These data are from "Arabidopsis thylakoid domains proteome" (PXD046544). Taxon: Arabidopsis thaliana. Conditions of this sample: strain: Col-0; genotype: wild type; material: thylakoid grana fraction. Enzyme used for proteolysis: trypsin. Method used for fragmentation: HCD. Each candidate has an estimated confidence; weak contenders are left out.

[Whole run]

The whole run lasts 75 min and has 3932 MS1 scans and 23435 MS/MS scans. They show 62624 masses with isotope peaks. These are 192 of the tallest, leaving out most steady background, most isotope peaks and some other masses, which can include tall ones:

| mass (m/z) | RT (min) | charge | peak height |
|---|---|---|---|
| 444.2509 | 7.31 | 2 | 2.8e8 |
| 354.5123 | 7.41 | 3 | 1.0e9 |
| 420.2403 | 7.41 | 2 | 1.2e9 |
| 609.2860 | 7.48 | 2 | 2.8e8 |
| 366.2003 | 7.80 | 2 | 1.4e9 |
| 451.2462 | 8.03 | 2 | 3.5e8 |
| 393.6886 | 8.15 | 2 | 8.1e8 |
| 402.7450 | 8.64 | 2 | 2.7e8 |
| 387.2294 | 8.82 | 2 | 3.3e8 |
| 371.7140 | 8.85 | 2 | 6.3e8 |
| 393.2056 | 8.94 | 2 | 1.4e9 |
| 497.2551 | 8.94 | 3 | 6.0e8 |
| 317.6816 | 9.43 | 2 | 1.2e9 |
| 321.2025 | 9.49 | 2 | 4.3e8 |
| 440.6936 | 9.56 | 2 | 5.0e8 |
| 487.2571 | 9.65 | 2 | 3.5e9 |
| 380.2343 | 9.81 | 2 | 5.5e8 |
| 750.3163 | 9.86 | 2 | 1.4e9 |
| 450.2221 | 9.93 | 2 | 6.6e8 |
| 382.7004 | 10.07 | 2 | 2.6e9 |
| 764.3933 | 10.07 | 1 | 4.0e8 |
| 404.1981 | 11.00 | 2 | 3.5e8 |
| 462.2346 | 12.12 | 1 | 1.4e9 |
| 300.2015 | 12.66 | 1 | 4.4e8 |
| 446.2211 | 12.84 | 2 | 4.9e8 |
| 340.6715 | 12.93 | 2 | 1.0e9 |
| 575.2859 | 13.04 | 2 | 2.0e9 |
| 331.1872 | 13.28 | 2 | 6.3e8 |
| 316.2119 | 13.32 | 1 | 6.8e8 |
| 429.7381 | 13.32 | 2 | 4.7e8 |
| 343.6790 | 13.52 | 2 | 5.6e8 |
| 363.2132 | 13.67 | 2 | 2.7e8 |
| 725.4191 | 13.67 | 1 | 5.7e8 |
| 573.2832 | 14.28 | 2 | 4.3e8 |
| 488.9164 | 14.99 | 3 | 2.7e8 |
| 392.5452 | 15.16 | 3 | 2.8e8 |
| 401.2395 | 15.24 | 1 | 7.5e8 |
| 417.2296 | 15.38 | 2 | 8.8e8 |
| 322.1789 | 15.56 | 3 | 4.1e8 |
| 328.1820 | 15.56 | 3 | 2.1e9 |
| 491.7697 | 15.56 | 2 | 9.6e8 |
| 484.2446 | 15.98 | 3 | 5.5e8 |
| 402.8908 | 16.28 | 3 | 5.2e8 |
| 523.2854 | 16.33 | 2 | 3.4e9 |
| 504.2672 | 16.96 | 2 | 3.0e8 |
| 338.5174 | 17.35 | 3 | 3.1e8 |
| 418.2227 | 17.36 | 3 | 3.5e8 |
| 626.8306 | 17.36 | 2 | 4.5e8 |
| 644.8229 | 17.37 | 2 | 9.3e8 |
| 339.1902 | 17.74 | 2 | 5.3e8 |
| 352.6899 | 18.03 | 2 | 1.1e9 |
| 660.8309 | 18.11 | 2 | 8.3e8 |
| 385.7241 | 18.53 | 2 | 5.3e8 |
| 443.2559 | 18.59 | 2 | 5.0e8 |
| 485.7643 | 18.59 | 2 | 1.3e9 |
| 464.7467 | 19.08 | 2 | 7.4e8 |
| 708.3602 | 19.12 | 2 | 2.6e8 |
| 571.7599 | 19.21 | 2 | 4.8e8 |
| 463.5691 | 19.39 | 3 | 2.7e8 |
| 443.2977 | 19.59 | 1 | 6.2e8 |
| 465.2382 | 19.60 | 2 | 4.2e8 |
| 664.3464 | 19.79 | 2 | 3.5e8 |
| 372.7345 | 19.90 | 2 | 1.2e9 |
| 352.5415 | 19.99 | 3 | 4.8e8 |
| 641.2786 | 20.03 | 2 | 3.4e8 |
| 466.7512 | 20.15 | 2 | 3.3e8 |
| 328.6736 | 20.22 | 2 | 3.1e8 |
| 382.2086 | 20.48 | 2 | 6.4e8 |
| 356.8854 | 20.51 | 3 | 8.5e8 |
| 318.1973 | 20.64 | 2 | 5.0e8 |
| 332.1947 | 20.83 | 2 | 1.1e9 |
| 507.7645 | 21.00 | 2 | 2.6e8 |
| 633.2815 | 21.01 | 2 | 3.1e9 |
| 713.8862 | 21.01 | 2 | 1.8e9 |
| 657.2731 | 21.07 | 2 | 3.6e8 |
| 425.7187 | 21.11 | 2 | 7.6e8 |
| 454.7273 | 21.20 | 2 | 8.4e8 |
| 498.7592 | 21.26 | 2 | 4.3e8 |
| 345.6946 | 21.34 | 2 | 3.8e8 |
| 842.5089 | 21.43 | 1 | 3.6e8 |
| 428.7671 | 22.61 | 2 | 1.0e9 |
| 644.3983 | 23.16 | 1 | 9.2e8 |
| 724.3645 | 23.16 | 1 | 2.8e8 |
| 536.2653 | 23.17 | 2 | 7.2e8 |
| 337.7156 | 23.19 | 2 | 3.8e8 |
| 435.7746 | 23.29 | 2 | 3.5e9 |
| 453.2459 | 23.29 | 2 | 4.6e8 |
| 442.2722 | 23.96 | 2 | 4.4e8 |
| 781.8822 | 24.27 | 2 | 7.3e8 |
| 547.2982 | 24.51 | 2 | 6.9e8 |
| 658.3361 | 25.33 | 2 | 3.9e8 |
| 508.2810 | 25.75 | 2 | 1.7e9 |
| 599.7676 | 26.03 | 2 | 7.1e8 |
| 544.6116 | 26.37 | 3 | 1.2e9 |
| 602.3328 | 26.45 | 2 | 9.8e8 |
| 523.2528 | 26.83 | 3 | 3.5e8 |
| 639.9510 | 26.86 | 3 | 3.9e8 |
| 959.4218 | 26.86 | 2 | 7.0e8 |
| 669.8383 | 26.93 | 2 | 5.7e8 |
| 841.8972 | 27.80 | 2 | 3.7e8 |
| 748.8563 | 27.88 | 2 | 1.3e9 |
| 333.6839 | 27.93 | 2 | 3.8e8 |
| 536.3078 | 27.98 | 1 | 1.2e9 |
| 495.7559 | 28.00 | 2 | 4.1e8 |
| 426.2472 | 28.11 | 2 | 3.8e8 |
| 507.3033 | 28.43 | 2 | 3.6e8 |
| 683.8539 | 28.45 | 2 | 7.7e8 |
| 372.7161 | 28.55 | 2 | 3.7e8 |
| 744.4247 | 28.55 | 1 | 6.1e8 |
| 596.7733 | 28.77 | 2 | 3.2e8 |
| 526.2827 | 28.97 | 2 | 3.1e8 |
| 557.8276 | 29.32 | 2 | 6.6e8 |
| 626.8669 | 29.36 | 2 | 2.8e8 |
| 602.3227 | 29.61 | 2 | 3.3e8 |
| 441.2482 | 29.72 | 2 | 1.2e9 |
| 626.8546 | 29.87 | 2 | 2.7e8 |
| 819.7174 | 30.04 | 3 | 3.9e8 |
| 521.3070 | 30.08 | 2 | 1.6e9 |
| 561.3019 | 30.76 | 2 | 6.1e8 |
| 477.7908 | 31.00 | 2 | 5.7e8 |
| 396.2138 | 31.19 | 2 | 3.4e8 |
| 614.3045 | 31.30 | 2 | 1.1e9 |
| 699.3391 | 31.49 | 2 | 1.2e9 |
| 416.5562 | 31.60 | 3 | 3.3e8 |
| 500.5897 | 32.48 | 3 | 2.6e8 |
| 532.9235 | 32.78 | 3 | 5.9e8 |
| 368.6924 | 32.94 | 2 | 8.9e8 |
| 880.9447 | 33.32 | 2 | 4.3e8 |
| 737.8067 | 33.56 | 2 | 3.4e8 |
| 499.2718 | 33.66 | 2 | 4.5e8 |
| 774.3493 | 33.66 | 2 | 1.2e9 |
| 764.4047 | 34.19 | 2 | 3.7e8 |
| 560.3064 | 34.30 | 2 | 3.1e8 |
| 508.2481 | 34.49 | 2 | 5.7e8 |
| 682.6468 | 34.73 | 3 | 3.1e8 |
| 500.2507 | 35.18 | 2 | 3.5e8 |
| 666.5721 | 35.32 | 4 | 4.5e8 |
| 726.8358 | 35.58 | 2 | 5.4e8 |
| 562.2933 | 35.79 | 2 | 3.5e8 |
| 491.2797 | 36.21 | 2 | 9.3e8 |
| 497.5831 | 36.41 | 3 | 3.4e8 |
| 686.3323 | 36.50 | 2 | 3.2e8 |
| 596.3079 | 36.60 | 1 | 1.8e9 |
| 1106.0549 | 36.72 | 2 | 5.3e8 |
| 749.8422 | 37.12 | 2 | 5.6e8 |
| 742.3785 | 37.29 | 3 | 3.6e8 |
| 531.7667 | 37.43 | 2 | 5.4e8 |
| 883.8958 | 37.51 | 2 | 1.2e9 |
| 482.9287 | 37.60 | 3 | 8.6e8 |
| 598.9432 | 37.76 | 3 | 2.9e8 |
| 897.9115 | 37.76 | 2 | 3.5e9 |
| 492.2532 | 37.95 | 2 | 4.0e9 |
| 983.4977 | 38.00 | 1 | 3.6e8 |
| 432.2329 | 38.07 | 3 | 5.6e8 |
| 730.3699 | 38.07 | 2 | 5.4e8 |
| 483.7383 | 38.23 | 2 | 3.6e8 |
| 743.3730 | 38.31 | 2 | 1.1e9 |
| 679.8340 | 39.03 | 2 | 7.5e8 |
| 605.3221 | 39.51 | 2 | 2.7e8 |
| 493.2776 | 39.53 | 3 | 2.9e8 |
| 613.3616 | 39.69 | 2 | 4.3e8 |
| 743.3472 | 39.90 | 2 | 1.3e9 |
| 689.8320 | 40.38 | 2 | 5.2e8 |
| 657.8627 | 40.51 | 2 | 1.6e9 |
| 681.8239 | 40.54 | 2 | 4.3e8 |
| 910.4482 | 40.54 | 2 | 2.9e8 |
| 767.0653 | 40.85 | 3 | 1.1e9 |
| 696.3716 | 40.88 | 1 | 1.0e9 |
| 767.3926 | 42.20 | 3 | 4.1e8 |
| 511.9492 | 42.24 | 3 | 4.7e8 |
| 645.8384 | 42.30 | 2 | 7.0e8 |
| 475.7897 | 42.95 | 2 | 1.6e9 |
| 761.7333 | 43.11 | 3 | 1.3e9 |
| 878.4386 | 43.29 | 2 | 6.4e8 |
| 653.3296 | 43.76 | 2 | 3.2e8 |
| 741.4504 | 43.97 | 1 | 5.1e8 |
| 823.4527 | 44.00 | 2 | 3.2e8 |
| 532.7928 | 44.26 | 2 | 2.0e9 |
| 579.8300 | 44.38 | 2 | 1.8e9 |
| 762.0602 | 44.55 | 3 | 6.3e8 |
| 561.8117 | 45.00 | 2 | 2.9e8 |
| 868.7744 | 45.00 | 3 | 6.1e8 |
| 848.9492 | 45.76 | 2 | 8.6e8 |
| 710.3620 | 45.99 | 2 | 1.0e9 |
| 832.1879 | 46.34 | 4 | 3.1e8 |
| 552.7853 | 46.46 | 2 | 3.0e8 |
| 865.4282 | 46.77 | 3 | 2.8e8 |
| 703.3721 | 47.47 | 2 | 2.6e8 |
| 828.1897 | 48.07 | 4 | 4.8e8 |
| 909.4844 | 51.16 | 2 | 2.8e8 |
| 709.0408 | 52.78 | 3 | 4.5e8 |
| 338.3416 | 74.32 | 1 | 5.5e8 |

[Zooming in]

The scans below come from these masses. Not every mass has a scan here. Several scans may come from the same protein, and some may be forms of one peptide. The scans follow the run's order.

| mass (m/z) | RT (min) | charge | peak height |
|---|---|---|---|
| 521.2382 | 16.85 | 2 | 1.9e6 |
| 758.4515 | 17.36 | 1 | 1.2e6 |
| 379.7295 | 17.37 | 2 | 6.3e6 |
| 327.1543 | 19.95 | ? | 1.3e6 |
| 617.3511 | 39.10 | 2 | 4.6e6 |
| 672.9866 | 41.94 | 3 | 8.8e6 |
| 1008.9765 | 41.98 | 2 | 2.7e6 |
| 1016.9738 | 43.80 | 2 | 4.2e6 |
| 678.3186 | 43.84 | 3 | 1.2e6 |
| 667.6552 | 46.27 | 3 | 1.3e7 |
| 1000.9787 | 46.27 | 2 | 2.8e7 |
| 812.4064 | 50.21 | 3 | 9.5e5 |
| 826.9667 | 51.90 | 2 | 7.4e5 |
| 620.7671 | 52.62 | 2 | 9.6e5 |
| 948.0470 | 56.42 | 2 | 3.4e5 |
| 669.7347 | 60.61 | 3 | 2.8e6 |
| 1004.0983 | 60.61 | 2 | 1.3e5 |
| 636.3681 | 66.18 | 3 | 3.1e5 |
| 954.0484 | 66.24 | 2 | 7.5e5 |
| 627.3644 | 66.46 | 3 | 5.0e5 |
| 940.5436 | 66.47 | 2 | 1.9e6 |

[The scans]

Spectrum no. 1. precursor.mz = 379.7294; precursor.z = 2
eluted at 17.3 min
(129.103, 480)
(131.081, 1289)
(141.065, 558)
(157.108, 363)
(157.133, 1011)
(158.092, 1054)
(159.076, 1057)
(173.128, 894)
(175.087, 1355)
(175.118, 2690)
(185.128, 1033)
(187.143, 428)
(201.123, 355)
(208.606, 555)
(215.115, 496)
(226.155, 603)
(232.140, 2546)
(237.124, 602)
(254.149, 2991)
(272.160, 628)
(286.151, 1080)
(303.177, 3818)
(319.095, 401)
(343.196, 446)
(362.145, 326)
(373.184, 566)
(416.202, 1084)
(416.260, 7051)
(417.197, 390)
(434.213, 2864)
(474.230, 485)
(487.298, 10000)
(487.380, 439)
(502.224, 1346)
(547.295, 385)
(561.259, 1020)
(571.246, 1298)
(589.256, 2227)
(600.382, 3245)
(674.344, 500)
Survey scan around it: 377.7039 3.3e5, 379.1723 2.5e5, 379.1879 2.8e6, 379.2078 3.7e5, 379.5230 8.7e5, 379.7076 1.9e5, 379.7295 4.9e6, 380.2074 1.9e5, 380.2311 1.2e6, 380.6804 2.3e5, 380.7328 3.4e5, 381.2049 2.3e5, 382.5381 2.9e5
Proposed peptide: GTLALAGR
Estimated confidence: 0.99
From: Photosystem II CP43 reaction center protein (psbC, P56778)
Fragment annotation: {"131.081": "a2", "141.065": "b2-H2O", "157.108": "y1-H2O", "157.133": "internal LA-CO", "158.092": "y1-NH3", "159.076": "b2", "175.118": "y1", "185.128": "internal LA", "215.115": "y2-NH3", "232.140": "y2", "254.149": "b3-H2O", "272.160": "b3", "286.151": "y3-NH3", "303.177": "y3", "343.196": "b4", "416.260": "y4", "487.298": "y5", "600.382": "y6"}

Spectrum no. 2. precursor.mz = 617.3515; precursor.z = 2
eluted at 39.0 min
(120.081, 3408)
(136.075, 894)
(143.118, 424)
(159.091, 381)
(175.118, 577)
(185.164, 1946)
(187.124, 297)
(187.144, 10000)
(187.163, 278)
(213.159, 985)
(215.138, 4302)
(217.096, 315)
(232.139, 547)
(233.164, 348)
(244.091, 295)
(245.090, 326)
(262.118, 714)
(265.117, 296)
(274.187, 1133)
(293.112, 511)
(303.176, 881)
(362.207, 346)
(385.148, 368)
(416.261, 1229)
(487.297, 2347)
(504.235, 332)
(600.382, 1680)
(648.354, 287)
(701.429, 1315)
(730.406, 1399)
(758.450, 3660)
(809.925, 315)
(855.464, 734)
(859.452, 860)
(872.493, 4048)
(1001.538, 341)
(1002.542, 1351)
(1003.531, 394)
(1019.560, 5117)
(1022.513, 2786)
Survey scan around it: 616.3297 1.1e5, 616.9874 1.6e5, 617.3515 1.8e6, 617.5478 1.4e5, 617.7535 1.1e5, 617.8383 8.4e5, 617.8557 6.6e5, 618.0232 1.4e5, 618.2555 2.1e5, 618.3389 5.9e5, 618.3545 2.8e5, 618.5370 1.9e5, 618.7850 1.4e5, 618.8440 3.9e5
Against scan 1, this peptide measures about 475.24 Da heavier. The peaks in common include that scan's y1, y2, y3, y4, y5 and y6.
Proposed peptide: TLFNGTLALAGR
Estimated confidence: 0.99
From: Photosystem II CP43 reaction center protein (psbC, P56778)
Fragment annotation: {"120.081": "F immonium", "175.118": "y1", "187.144": "a2", "215.138": "b2", "232.139": "y2", "262.118": "internal FN", "303.176": "y3", "362.207": "b3", "416.261": "y4", "487.297": "y5", "600.382": "y6", "701.429": "y7", "758.450": "y8", "855.464": "y9-NH3", "872.493": "y9", "1019.560": "y10"}

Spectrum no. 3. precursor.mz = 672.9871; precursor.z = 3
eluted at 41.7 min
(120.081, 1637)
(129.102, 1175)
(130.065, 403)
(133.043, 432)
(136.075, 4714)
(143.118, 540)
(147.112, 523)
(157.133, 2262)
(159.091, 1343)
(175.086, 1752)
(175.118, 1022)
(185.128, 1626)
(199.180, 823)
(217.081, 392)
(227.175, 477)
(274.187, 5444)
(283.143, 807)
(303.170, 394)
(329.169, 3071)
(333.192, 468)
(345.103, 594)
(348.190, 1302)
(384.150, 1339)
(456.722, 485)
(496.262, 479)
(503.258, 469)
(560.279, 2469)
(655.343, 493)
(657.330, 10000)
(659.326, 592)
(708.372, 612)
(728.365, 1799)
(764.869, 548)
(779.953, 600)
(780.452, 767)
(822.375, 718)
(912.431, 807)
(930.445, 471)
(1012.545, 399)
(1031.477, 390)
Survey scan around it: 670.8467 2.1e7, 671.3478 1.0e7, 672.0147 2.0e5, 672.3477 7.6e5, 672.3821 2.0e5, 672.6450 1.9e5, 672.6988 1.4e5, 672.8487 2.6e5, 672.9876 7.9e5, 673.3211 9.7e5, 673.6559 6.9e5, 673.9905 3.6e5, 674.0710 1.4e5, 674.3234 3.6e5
Proposed peptide: ALYFGGVYDTW(+15.99)APGGGDVR
Estimated confidence: 0.90
From: Photosystem II CP43 reaction center protein (psbC, P56778)
Fragment annotation: {"120.081": "F immonium", "136.075": "Y immonium", "157.133": "a2", "159.091": "W immonium", "175.118": "y1", "185.128": "b2", "217.081": "internal DT", "274.187": "y2", "329.169": "y7++", "348.190": "b3", "384.150": "internal PGGGD", "456.722": "y9-H2O++", "503.258": "y5", "560.279": "y6", "657.330": "y7", "708.372": "b7", "728.365": "y8", "912.431": "y9-H2O", "930.445": "y9", "1031.477": "y10"}

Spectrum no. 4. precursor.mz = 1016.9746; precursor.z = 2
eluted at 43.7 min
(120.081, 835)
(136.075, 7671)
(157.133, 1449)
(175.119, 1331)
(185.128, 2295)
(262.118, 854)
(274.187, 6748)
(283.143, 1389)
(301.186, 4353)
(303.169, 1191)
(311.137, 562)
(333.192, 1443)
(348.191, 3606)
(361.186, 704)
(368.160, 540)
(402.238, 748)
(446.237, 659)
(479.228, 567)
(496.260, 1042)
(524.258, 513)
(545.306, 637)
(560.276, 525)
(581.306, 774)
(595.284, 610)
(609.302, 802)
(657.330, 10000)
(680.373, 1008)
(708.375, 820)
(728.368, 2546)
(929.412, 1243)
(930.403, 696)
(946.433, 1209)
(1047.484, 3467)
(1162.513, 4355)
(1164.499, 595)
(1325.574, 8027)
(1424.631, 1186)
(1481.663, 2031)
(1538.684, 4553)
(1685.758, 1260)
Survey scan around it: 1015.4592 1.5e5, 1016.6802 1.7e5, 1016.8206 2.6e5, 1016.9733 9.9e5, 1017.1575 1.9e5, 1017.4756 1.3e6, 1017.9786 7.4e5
Against scan 3, the neutral mass is about 16.00 Da heavier. Shared peaks include scan 3's b2, b3, b7, y1, y2, y6, y7 and y8. Shifted by that mass: scan 3's y9 to 946.433, y10 to 1047.484.
Proposed peptide: ALYFGGVYDTW(+31.99)APGGGDVR
Estimated confidence: 0.90
From: Photosystem II CP43 reaction center protein (psbC, P56778)
Fragment annotation: {"120.081": "F immonium", "136.075": "Y immonium", "157.133": "a2", "175.119": "y1", "185.128": "b2", "262.118": "internal FGG", "274.187": "y2", "283.143": "internal YF-CO", "311.137": "internal YF", "348.191": "b3", "361.186": "internal FGGV", "368.160": "internal YFG", "446.237": "y4", "560.276": "y6", "581.306": "a6", "609.302": "b6", "657.330": "y7", "680.373": "a7", "708.375": "b7", "728.368": "y8", "929.412": "y9-NH3", "946.433": "y9", "1047.484": "y10", "1162.513": "y11", "1325.574": "y12", "1424.631": "y13", "1481.663": "y14", "1538.684": "y15", "1685.758": "y16"}

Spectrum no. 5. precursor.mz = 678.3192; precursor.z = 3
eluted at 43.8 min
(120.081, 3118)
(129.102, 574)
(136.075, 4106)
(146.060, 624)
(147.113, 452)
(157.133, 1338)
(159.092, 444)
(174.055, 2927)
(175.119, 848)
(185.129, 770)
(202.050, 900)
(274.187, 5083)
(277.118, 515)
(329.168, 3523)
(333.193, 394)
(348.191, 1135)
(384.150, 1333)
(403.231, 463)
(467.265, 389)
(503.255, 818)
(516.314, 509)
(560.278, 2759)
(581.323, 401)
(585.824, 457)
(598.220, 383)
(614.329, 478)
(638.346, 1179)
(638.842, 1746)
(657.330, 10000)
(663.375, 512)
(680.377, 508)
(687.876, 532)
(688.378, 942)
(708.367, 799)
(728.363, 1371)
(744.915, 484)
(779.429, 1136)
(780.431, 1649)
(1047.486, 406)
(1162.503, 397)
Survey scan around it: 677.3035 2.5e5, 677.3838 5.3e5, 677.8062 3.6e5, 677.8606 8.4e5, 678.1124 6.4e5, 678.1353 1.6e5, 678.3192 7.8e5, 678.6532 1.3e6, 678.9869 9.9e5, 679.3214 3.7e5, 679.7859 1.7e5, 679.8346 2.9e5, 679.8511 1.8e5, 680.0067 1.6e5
Same neutral mass as scan 4, at another charge and at about the same time. The peaks in common include scan 4's b7, y1, y2, y6, y7, y8, y10 and y11.
Proposed peptide: ALYFGGVYDTW(+31.99)APGGGDVR
Estimated confidence: 0.85
From: Photosystem II CP43 reaction center protein (psbC, P56778)
Fragment annotation: {"120.081": "F immonium", "136.075": "Y immonium", "157.133": "a2", "159.092": "W immonium", "175.119": "y1", "185.129": "b2", "274.187": "y2", "329.168": "y7++", "348.191": "b3", "384.150": "internal PGGGD", "503.255": "y5", "560.278": "y6", "657.330": "y7", "680.377": "a7", "708.367": "b7", "728.363": "y8", "1047.486": "y10", "1162.503": "y11"}

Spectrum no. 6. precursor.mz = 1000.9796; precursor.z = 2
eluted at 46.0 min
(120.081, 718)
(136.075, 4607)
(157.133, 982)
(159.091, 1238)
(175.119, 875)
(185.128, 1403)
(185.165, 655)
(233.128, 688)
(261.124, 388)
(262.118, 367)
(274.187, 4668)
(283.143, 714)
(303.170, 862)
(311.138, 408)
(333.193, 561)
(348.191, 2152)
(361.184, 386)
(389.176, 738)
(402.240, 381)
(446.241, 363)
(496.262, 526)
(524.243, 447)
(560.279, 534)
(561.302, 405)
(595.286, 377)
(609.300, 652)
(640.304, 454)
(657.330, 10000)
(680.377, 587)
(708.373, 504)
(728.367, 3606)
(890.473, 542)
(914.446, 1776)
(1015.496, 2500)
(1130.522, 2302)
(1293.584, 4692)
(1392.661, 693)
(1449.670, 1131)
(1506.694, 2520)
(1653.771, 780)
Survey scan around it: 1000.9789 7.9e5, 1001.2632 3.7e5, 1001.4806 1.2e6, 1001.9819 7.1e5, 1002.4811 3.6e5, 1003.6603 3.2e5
Against scan 3, this peptide measures about 15.99 Da lighter. Shared peaks include scan 3's b2, b3, b7, y1, y2, y6, y7 and y8. Shifted by that mass: scan 3's y9 to 914.446, y10 to 1015.496.
Proposed peptide: ALYFGGVYDTWAPGGGDVR
Estimated confidence: 0.99
From: Photosystem II CP43 reaction center protein (psbC, P56778)
Fragment annotation: {"120.081": "F immonium", "136.075": "Y immonium", "157.133": "a2", "159.091": "W immonium", "175.119": "y1", "185.128": "b2", "262.118": "internal FGG", "274.187": "y2", "283.143": "internal YF-CO", "311.138": "internal YF", "348.191": "b3", "361.184": "internal FGGV", "560.279": "y6", "609.300": "b6", "640.304": "y7-NH3", "657.330": "y7", "680.377": "a7", "708.373": "b7", "728.367": "y8", "914.446": "y9", "1015.496": "y10", "1130.522": "y11", "1293.584": "y12", "1392.661": "y13", "1449.670": "y14", "1506.694": "y15", "1653.771": "y16"}

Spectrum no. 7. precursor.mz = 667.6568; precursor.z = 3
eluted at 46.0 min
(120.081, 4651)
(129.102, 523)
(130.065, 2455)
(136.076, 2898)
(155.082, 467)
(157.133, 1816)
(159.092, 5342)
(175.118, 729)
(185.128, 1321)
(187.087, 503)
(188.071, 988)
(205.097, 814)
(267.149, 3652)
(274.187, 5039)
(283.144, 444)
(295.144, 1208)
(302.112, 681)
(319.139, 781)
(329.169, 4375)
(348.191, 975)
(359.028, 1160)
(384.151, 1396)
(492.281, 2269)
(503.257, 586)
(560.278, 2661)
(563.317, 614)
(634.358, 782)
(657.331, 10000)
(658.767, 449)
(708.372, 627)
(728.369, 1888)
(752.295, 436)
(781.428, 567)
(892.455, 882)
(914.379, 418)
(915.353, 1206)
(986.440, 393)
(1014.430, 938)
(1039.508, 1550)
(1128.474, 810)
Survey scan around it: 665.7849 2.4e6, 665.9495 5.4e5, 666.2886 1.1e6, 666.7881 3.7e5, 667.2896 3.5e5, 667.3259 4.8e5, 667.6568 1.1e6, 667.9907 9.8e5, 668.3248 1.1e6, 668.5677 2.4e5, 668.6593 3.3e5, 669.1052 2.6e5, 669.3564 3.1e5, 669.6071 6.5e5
Same neutral mass as scan 6, in a different charge state and at about the same time. Shared peaks include that scan's b2, b3, b7, y1, y2, y6, y7 and y8.
Proposed peptide: ALYFGGVYDTWAPGGGDVR
Estimated confidence: 0.99
From: Photosystem II CP43 reaction center protein (psbC, P56778)
Fragment annotation: {"120.081": "F immonium", "136.076": "Y immonium", "155.082": "internal PG", "157.133": "a2", "159.092": "W immonium", "175.118": "y1", "185.128": "b2", "205.097": "internal FG", "274.187": "y2", "329.169": "y7++", "348.191": "b3", "384.151": "internal PGGGD", "503.257": "y5", "560.278": "y6", "657.331": "y7", "708.372": "b7", "728.369": "y8"}

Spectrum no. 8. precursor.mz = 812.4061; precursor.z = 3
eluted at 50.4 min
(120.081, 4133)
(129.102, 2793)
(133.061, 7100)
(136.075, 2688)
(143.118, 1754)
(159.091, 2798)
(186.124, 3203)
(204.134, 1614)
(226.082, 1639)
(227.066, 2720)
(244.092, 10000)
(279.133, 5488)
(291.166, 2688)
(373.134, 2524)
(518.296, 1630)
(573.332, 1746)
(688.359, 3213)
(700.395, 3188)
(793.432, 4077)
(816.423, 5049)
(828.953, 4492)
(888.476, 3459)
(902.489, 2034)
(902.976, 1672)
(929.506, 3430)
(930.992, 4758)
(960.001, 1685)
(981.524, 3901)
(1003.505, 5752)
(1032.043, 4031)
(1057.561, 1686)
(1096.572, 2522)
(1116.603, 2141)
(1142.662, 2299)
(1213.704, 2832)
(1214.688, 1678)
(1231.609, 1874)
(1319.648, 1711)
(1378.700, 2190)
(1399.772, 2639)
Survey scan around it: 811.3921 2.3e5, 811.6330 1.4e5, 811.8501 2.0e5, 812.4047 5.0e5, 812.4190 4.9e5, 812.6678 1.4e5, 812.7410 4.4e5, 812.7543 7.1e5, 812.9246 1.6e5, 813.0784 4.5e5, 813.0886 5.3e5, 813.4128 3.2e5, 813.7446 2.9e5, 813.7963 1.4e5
Proposed peptide: DQETTGFAWWAGNARLINLSGK
Estimated confidence: 0.99
From: Photosystem II CP43 reaction center protein (psbC, P56778)
Fragment annotation: {"120.081": "F immonium", "129.102": "y1-H2O", "159.091": "W immonium", "186.124": "y2-H2O", "204.134": "y2", "226.082": "b2-H2O", "227.066": "b2-NH3", "244.092": "b2", "291.166": "y3", "373.134": "b3", "518.296": "y5", "688.359": "y19+++", "700.395": "y13++", "793.432": "y14++", "828.953": "y15++", "902.489": "y16++", "930.992": "y17++", "981.524": "y18++", "1032.043": "y19++", "1096.572": "y20++", "1142.662": "y11", "1213.704": "y12", "1399.772": "y13"}

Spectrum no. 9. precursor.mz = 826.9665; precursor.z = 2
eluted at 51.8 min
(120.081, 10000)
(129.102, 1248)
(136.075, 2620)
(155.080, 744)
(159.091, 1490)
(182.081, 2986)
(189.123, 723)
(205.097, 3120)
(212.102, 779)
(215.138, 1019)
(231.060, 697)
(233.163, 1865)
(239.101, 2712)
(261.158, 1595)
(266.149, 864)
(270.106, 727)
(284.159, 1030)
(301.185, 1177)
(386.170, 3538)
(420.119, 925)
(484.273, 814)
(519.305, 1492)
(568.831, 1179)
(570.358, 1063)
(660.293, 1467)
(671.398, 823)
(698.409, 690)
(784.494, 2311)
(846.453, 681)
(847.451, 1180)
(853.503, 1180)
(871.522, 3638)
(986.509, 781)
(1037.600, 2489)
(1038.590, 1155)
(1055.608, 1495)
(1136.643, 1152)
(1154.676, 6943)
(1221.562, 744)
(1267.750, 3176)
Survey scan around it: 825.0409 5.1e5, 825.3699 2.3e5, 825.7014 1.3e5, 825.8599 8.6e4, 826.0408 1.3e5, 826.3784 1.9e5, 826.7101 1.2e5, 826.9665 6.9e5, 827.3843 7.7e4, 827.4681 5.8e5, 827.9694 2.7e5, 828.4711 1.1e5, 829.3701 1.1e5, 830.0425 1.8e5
Proposed peptide: KITNLTLSPSVIFGY
Estimated confidence: 0.99
From: Photosystem II CP43 reaction center protein (psbC, P56778)
Fragment annotation: {"120.081": "F immonium", "136.075": "Y immonium", "182.081": "y1", "205.097": "internal FG", "215.138": "internal IT", "233.163": "internal IF-CO", "239.101": "y2", "261.158": "internal IF", "266.149": "internal PSV-H2O", "284.159": "internal PSV", "386.170": "y3", "519.305": "b10-H2O++", "568.831": "b11-H2O++", "570.358": "b5", "784.494": "b7", "853.503": "b8-H2O", "871.522": "b8", "1037.600": "b10-H2O", "1038.590": "b10-NH3", "1055.608": "b10", "1154.676": "b11", "1267.750": "b12"}

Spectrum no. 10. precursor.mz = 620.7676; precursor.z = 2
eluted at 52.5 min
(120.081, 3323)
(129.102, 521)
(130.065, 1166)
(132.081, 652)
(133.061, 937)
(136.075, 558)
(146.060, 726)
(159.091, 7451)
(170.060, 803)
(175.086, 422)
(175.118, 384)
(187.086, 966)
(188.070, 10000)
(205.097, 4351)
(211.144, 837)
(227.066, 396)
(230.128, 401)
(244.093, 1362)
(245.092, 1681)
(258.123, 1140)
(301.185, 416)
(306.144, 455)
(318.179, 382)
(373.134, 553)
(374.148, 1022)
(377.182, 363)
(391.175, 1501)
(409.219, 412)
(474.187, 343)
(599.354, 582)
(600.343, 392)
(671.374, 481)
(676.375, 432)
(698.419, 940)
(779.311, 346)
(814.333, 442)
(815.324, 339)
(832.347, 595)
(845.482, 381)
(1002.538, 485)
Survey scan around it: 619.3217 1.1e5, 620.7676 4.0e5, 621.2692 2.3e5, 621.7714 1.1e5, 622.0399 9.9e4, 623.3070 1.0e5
Compared with scan 8, this peptide measures about 1194.68 Da lighter. The peaks in common include scan 8's b2 and b3. Moved by the same mass: that scan's y13 to 205.097 (y1 here).
Proposed peptide: DQETTGFAWW
Estimated confidence: 0.99
From: Photosystem II CP43 reaction center protein (psbC, P56778)
Fragment annotation: {"120.081": "F immonium", "159.091": "W immonium", "187.086": "y1-H2O", "205.097": "y1", "227.066": "b2-NH3", "230.128": "internal AW-CO", "244.093": "b2", "258.123": "internal AW", "306.144": "internal TGF", "373.134": "b3", "377.182": "internal TGFA", "391.175": "y2", "474.187": "b4", "779.311": "b7", "832.347": "b8-H2O"}

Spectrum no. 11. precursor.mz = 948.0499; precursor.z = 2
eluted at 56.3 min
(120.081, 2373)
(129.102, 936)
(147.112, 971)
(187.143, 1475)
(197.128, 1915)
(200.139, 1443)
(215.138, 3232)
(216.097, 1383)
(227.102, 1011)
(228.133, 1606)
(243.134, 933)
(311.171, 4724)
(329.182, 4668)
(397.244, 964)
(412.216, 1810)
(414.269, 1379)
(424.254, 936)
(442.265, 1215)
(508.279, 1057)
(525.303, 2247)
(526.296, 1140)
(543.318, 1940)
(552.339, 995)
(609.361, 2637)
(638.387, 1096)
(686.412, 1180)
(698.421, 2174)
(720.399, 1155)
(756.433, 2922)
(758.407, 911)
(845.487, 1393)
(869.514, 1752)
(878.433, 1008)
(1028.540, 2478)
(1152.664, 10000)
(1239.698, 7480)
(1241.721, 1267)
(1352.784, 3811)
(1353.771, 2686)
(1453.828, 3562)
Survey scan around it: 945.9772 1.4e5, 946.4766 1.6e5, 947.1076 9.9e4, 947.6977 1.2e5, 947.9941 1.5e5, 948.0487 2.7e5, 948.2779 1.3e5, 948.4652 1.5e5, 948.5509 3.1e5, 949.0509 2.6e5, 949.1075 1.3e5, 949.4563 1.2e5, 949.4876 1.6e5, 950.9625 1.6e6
Proposed peptide: unassigned

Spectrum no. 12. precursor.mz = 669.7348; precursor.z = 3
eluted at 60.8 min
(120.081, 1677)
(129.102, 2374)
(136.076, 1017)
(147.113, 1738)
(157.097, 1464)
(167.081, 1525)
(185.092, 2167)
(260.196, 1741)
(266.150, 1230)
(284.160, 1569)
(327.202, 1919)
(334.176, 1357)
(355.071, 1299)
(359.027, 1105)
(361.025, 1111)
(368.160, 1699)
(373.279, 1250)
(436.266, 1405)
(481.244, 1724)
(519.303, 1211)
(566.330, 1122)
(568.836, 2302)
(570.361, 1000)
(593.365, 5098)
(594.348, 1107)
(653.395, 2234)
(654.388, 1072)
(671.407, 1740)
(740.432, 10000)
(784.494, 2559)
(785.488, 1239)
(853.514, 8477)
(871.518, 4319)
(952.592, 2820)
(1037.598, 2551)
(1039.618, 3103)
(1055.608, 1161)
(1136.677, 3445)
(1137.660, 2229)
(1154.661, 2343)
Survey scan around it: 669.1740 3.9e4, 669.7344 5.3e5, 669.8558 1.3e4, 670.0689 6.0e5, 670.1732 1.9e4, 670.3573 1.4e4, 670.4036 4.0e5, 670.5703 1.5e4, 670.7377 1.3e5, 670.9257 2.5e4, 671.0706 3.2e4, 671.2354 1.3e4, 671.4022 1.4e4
Compared with scan 9, the neutral mass is about 354.26 Da heavier. The peaks in common include scan 9's b5, b7, b8 and b10. Shifted by that mass: scan 9's y2 to 593.365 (y5 here), y3 to 740.432 (y6 here).
Proposed peptide: KITNLTLSPSVIFGYLLK
Estimated confidence: 0.99
From: Photosystem II CP43 reaction center protein (psbC, P56778)
Fragment annotation: {"120.081": "F immonium", "129.102": "y1-H2O", "136.076": "Y immonium", "147.113": "y1", "157.097": "internal SP-CO", "167.081": "internal SP-H2O", "185.092": "internal SP", "260.196": "y2", "266.150": "internal PSV-H2O", "284.160": "internal PSV", "327.202": "b6-H2O++", "334.176": "internal GYL", "368.160": "internal FGY", "373.279": "y3", "436.266": "b8++", "481.244": "internal IFGY", "519.303": "b10-H2O++", "568.836": "y10++", "570.361": "b5", "593.365": "y5", "653.395": "b6-H2O", "654.388": "b6-NH3", "671.407": "b6", "740.432": "y6", "784.494": "b7", "853.514": "y7", "871.518": "b8", "952.592": "y8", "1037.598": "b10-H2O", "1039.618": "y9", "1055.608": "b10", "1136.677": "y10", "1137.660": "b11-NH3"}

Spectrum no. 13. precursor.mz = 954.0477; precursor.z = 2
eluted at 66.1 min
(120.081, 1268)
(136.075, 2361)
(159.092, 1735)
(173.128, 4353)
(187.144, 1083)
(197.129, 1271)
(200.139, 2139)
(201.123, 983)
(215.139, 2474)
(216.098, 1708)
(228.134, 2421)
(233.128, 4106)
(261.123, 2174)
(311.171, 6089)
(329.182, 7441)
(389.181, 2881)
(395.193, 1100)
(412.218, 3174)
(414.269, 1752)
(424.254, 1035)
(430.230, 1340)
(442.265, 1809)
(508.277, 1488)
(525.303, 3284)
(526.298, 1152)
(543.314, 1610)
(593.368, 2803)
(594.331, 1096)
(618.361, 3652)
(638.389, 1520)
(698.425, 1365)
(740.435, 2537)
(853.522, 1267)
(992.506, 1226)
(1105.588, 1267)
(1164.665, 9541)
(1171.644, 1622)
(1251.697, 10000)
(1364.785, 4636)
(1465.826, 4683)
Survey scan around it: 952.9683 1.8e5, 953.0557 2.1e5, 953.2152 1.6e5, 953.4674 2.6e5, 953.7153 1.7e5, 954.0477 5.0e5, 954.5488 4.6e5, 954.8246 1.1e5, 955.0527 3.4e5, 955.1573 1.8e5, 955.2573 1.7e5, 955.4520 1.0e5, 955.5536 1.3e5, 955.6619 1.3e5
Against scan 12, this peptide measures about 100.10 Da lighter. The peaks in common include scan 12's y5, y6 and y7.
Proposed peptide: ITNLTLSPS(+27.99)VIFGYLLK
Estimated confidence: 0.85
From: Photosystem II CP43 reaction center protein (psbC, P56778)
Fragment annotation: {"120.081": "F immonium", "136.075": "Y immonium", "173.128": "internal LS-CO", "187.144": "a2", "197.129": "b2-H2O", "200.139": "internal NL-CO", "201.123": "internal LS", "215.139": "b2", "216.098": "internal TN", "228.134": "internal NL", "311.171": "b3-H2O", "329.182": "b3", "414.269": "a4", "424.254": "b4-H2O", "430.230": "internal TNLT", "442.265": "b4", "525.303": "b5-H2O", "543.314": "b5", "593.368": "y5", "638.389": "b6-H2O", "740.435": "y6", "853.522": "y7", "1164.665": "y10", "1251.697": "y11", "1364.785": "y12", "1465.826": "y13"}

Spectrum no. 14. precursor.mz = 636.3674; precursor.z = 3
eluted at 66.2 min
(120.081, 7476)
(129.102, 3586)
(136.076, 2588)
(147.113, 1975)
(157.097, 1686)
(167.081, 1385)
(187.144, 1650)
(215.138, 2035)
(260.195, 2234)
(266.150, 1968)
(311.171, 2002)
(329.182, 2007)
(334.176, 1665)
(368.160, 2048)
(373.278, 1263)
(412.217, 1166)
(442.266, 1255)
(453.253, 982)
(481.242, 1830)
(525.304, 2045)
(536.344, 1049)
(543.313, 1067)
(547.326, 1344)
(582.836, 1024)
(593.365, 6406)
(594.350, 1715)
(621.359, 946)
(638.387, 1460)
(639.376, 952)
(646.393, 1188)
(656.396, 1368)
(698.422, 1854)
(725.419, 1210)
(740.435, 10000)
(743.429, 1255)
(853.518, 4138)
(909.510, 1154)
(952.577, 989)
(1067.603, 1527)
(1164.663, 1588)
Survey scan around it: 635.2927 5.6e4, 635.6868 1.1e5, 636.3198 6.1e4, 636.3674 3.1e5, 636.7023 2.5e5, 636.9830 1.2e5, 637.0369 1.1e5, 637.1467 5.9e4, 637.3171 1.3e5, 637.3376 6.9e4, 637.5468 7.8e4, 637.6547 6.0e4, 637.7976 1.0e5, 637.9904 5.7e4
Same neutral mass as scan 13, in a different charge state and at about the same time. Recurring here: that scan's b2, b3, b4, b5, y5, y6, y7 and y10.
Proposed peptide: ITNLTLSPS(+27.99)VIFGYLLK
Estimated confidence: 0.90
From: Photosystem II CP43 reaction center protein (psbC, P56778)
Fragment annotation: {"120.081": "F immonium", "129.102": "y1-H2O", "136.076": "Y immonium", "147.113": "y1", "187.144": "y3++", "215.138": "b2", "260.195": "y2", "311.171": "b3-H2O", "329.182": "b3", "334.176": "internal GYL", "368.160": "internal FGY", "373.278": "y3", "442.266": "b4", "481.242": "internal IFGY", "525.304": "b5-H2O", "536.344": "y4", "543.313": "b5", "582.836": "y10++", "593.365": "y5", "638.387": "b6-H2O", "639.376": "b6-NH3", "656.396": "b6", "725.419": "b7-H2O", "740.435": "y6", "743.429": "b7", "853.518": "y7", "952.577": "y8", "1067.603": "y9", "1164.663": "y10"}

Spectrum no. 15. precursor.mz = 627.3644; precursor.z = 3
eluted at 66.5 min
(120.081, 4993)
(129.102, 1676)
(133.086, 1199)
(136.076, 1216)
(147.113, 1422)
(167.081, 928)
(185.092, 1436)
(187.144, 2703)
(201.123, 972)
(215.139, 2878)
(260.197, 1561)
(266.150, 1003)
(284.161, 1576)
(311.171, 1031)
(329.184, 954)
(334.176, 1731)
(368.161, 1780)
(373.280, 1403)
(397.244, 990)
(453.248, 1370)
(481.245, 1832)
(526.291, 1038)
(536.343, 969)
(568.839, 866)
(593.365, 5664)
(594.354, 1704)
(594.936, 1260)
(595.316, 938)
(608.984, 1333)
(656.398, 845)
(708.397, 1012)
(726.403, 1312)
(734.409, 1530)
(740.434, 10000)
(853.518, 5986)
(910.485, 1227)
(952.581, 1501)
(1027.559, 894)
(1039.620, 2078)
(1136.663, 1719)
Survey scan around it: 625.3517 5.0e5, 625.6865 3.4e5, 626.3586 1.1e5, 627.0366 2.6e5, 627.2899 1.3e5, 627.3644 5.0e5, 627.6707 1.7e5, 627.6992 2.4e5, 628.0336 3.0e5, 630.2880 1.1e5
Proposed peptide: no confident match

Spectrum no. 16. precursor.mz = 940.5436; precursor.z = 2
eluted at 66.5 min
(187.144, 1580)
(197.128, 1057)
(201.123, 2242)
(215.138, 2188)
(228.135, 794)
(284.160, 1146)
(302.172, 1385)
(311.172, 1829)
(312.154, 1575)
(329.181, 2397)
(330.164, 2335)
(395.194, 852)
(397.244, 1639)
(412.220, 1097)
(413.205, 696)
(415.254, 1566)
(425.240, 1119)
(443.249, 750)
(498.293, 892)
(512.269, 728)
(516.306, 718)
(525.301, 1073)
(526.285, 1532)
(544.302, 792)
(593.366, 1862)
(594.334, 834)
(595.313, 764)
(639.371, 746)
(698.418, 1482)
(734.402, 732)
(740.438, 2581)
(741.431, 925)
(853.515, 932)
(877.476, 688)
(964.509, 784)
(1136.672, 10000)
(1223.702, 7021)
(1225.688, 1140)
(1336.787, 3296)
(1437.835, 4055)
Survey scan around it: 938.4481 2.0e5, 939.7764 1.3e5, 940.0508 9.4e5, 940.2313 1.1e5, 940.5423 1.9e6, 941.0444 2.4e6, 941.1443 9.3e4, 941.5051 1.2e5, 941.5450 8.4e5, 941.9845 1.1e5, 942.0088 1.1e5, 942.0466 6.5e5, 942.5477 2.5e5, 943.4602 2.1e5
Against scan 14, the neutral mass is about 27.01 Da lighter. Recurring here: that scan's b2, y5, y6 and y7.
Proposed peptide: ITN(+0.98)LTLSPSVIFGYLLK
Estimated confidence: 0.65
From: Photosystem II CP43 reaction center protein (psbC, P56778), if the peptide is right
Fragment annotation: {"187.144": "a2", "197.128": "b2-H2O", "201.123": "internal LS", "215.138": "b2", "284.160": "internal PSV", "302.172": "a3", "312.154": "b3-H2O", "330.164": "b3", "397.244": "internal PSVI", "415.254": "a4", "425.240": "b4-H2O", "443.249": "b4", "516.306": "a5", "526.285": "b5-H2O", "544.302": "b5", "593.366": "y5", "639.371": "b6-H2O", "740.438": "y6", "853.515": "y7", "1136.672": "y10", "1223.702": "y11", "1336.787": "y12", "1437.835": "y13"}

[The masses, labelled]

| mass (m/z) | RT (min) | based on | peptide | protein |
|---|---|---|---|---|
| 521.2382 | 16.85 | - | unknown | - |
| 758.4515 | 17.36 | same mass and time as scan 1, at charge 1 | GTLALAGR | psbC |
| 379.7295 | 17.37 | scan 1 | GTLALAGR | psbC |
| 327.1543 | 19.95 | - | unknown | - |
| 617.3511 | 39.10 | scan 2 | TLFNGTLALAGR | psbC |
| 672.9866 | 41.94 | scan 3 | ALYFGGVYDTW(+15.99)APGGGDVR | psbC |
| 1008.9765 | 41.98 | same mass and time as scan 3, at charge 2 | ALYFGGVYDTW(+15.99)APGGGDVR | psbC |
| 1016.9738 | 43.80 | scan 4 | ALYFGGVYDTW(+31.99)APGGGDVR | psbC |
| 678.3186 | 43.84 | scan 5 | ALYFGGVYDTW(+31.99)APGGGDVR | psbC |
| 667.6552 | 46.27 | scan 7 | ALYFGGVYDTWAPGGGDVR | psbC |
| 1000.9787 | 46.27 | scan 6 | ALYFGGVYDTWAPGGGDVR | psbC |
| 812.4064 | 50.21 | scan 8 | DQETTGFAWWAGNARLINLSGK | psbC |
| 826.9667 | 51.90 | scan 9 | KITNLTLSPSVIFGY | psbC |
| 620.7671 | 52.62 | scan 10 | DQETTGFAWW | psbC |
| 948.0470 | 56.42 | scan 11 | unknown | - |
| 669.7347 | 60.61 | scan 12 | KITNLTLSPSVIFGYLLK | psbC |
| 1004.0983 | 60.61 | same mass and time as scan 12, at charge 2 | KITNLTLSPSVIFGYLLK | psbC |
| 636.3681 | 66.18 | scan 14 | ITNLTLSPS(+27.99)VIFGYLLK | psbC |
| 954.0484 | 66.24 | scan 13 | ITNLTLSPS(+27.99)VIFGYLLK | psbC |
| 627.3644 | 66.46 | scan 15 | unknown | - |
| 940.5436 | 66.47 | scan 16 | ITN(+0.98)LTLSPSVIFGYLLK (uncertain) | psbC, if the peptide is right |

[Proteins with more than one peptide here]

- Scans 1, 2, 3, 4, 5, 6, 7, 8, 9, 10, 12, 13 and 14: 8 peptides of Photosystem II CP43 reaction center protein (psbC, P56778). These scans cover residues 15-48 and 179-215 of its 473 residues. Scan 16 may belong here too.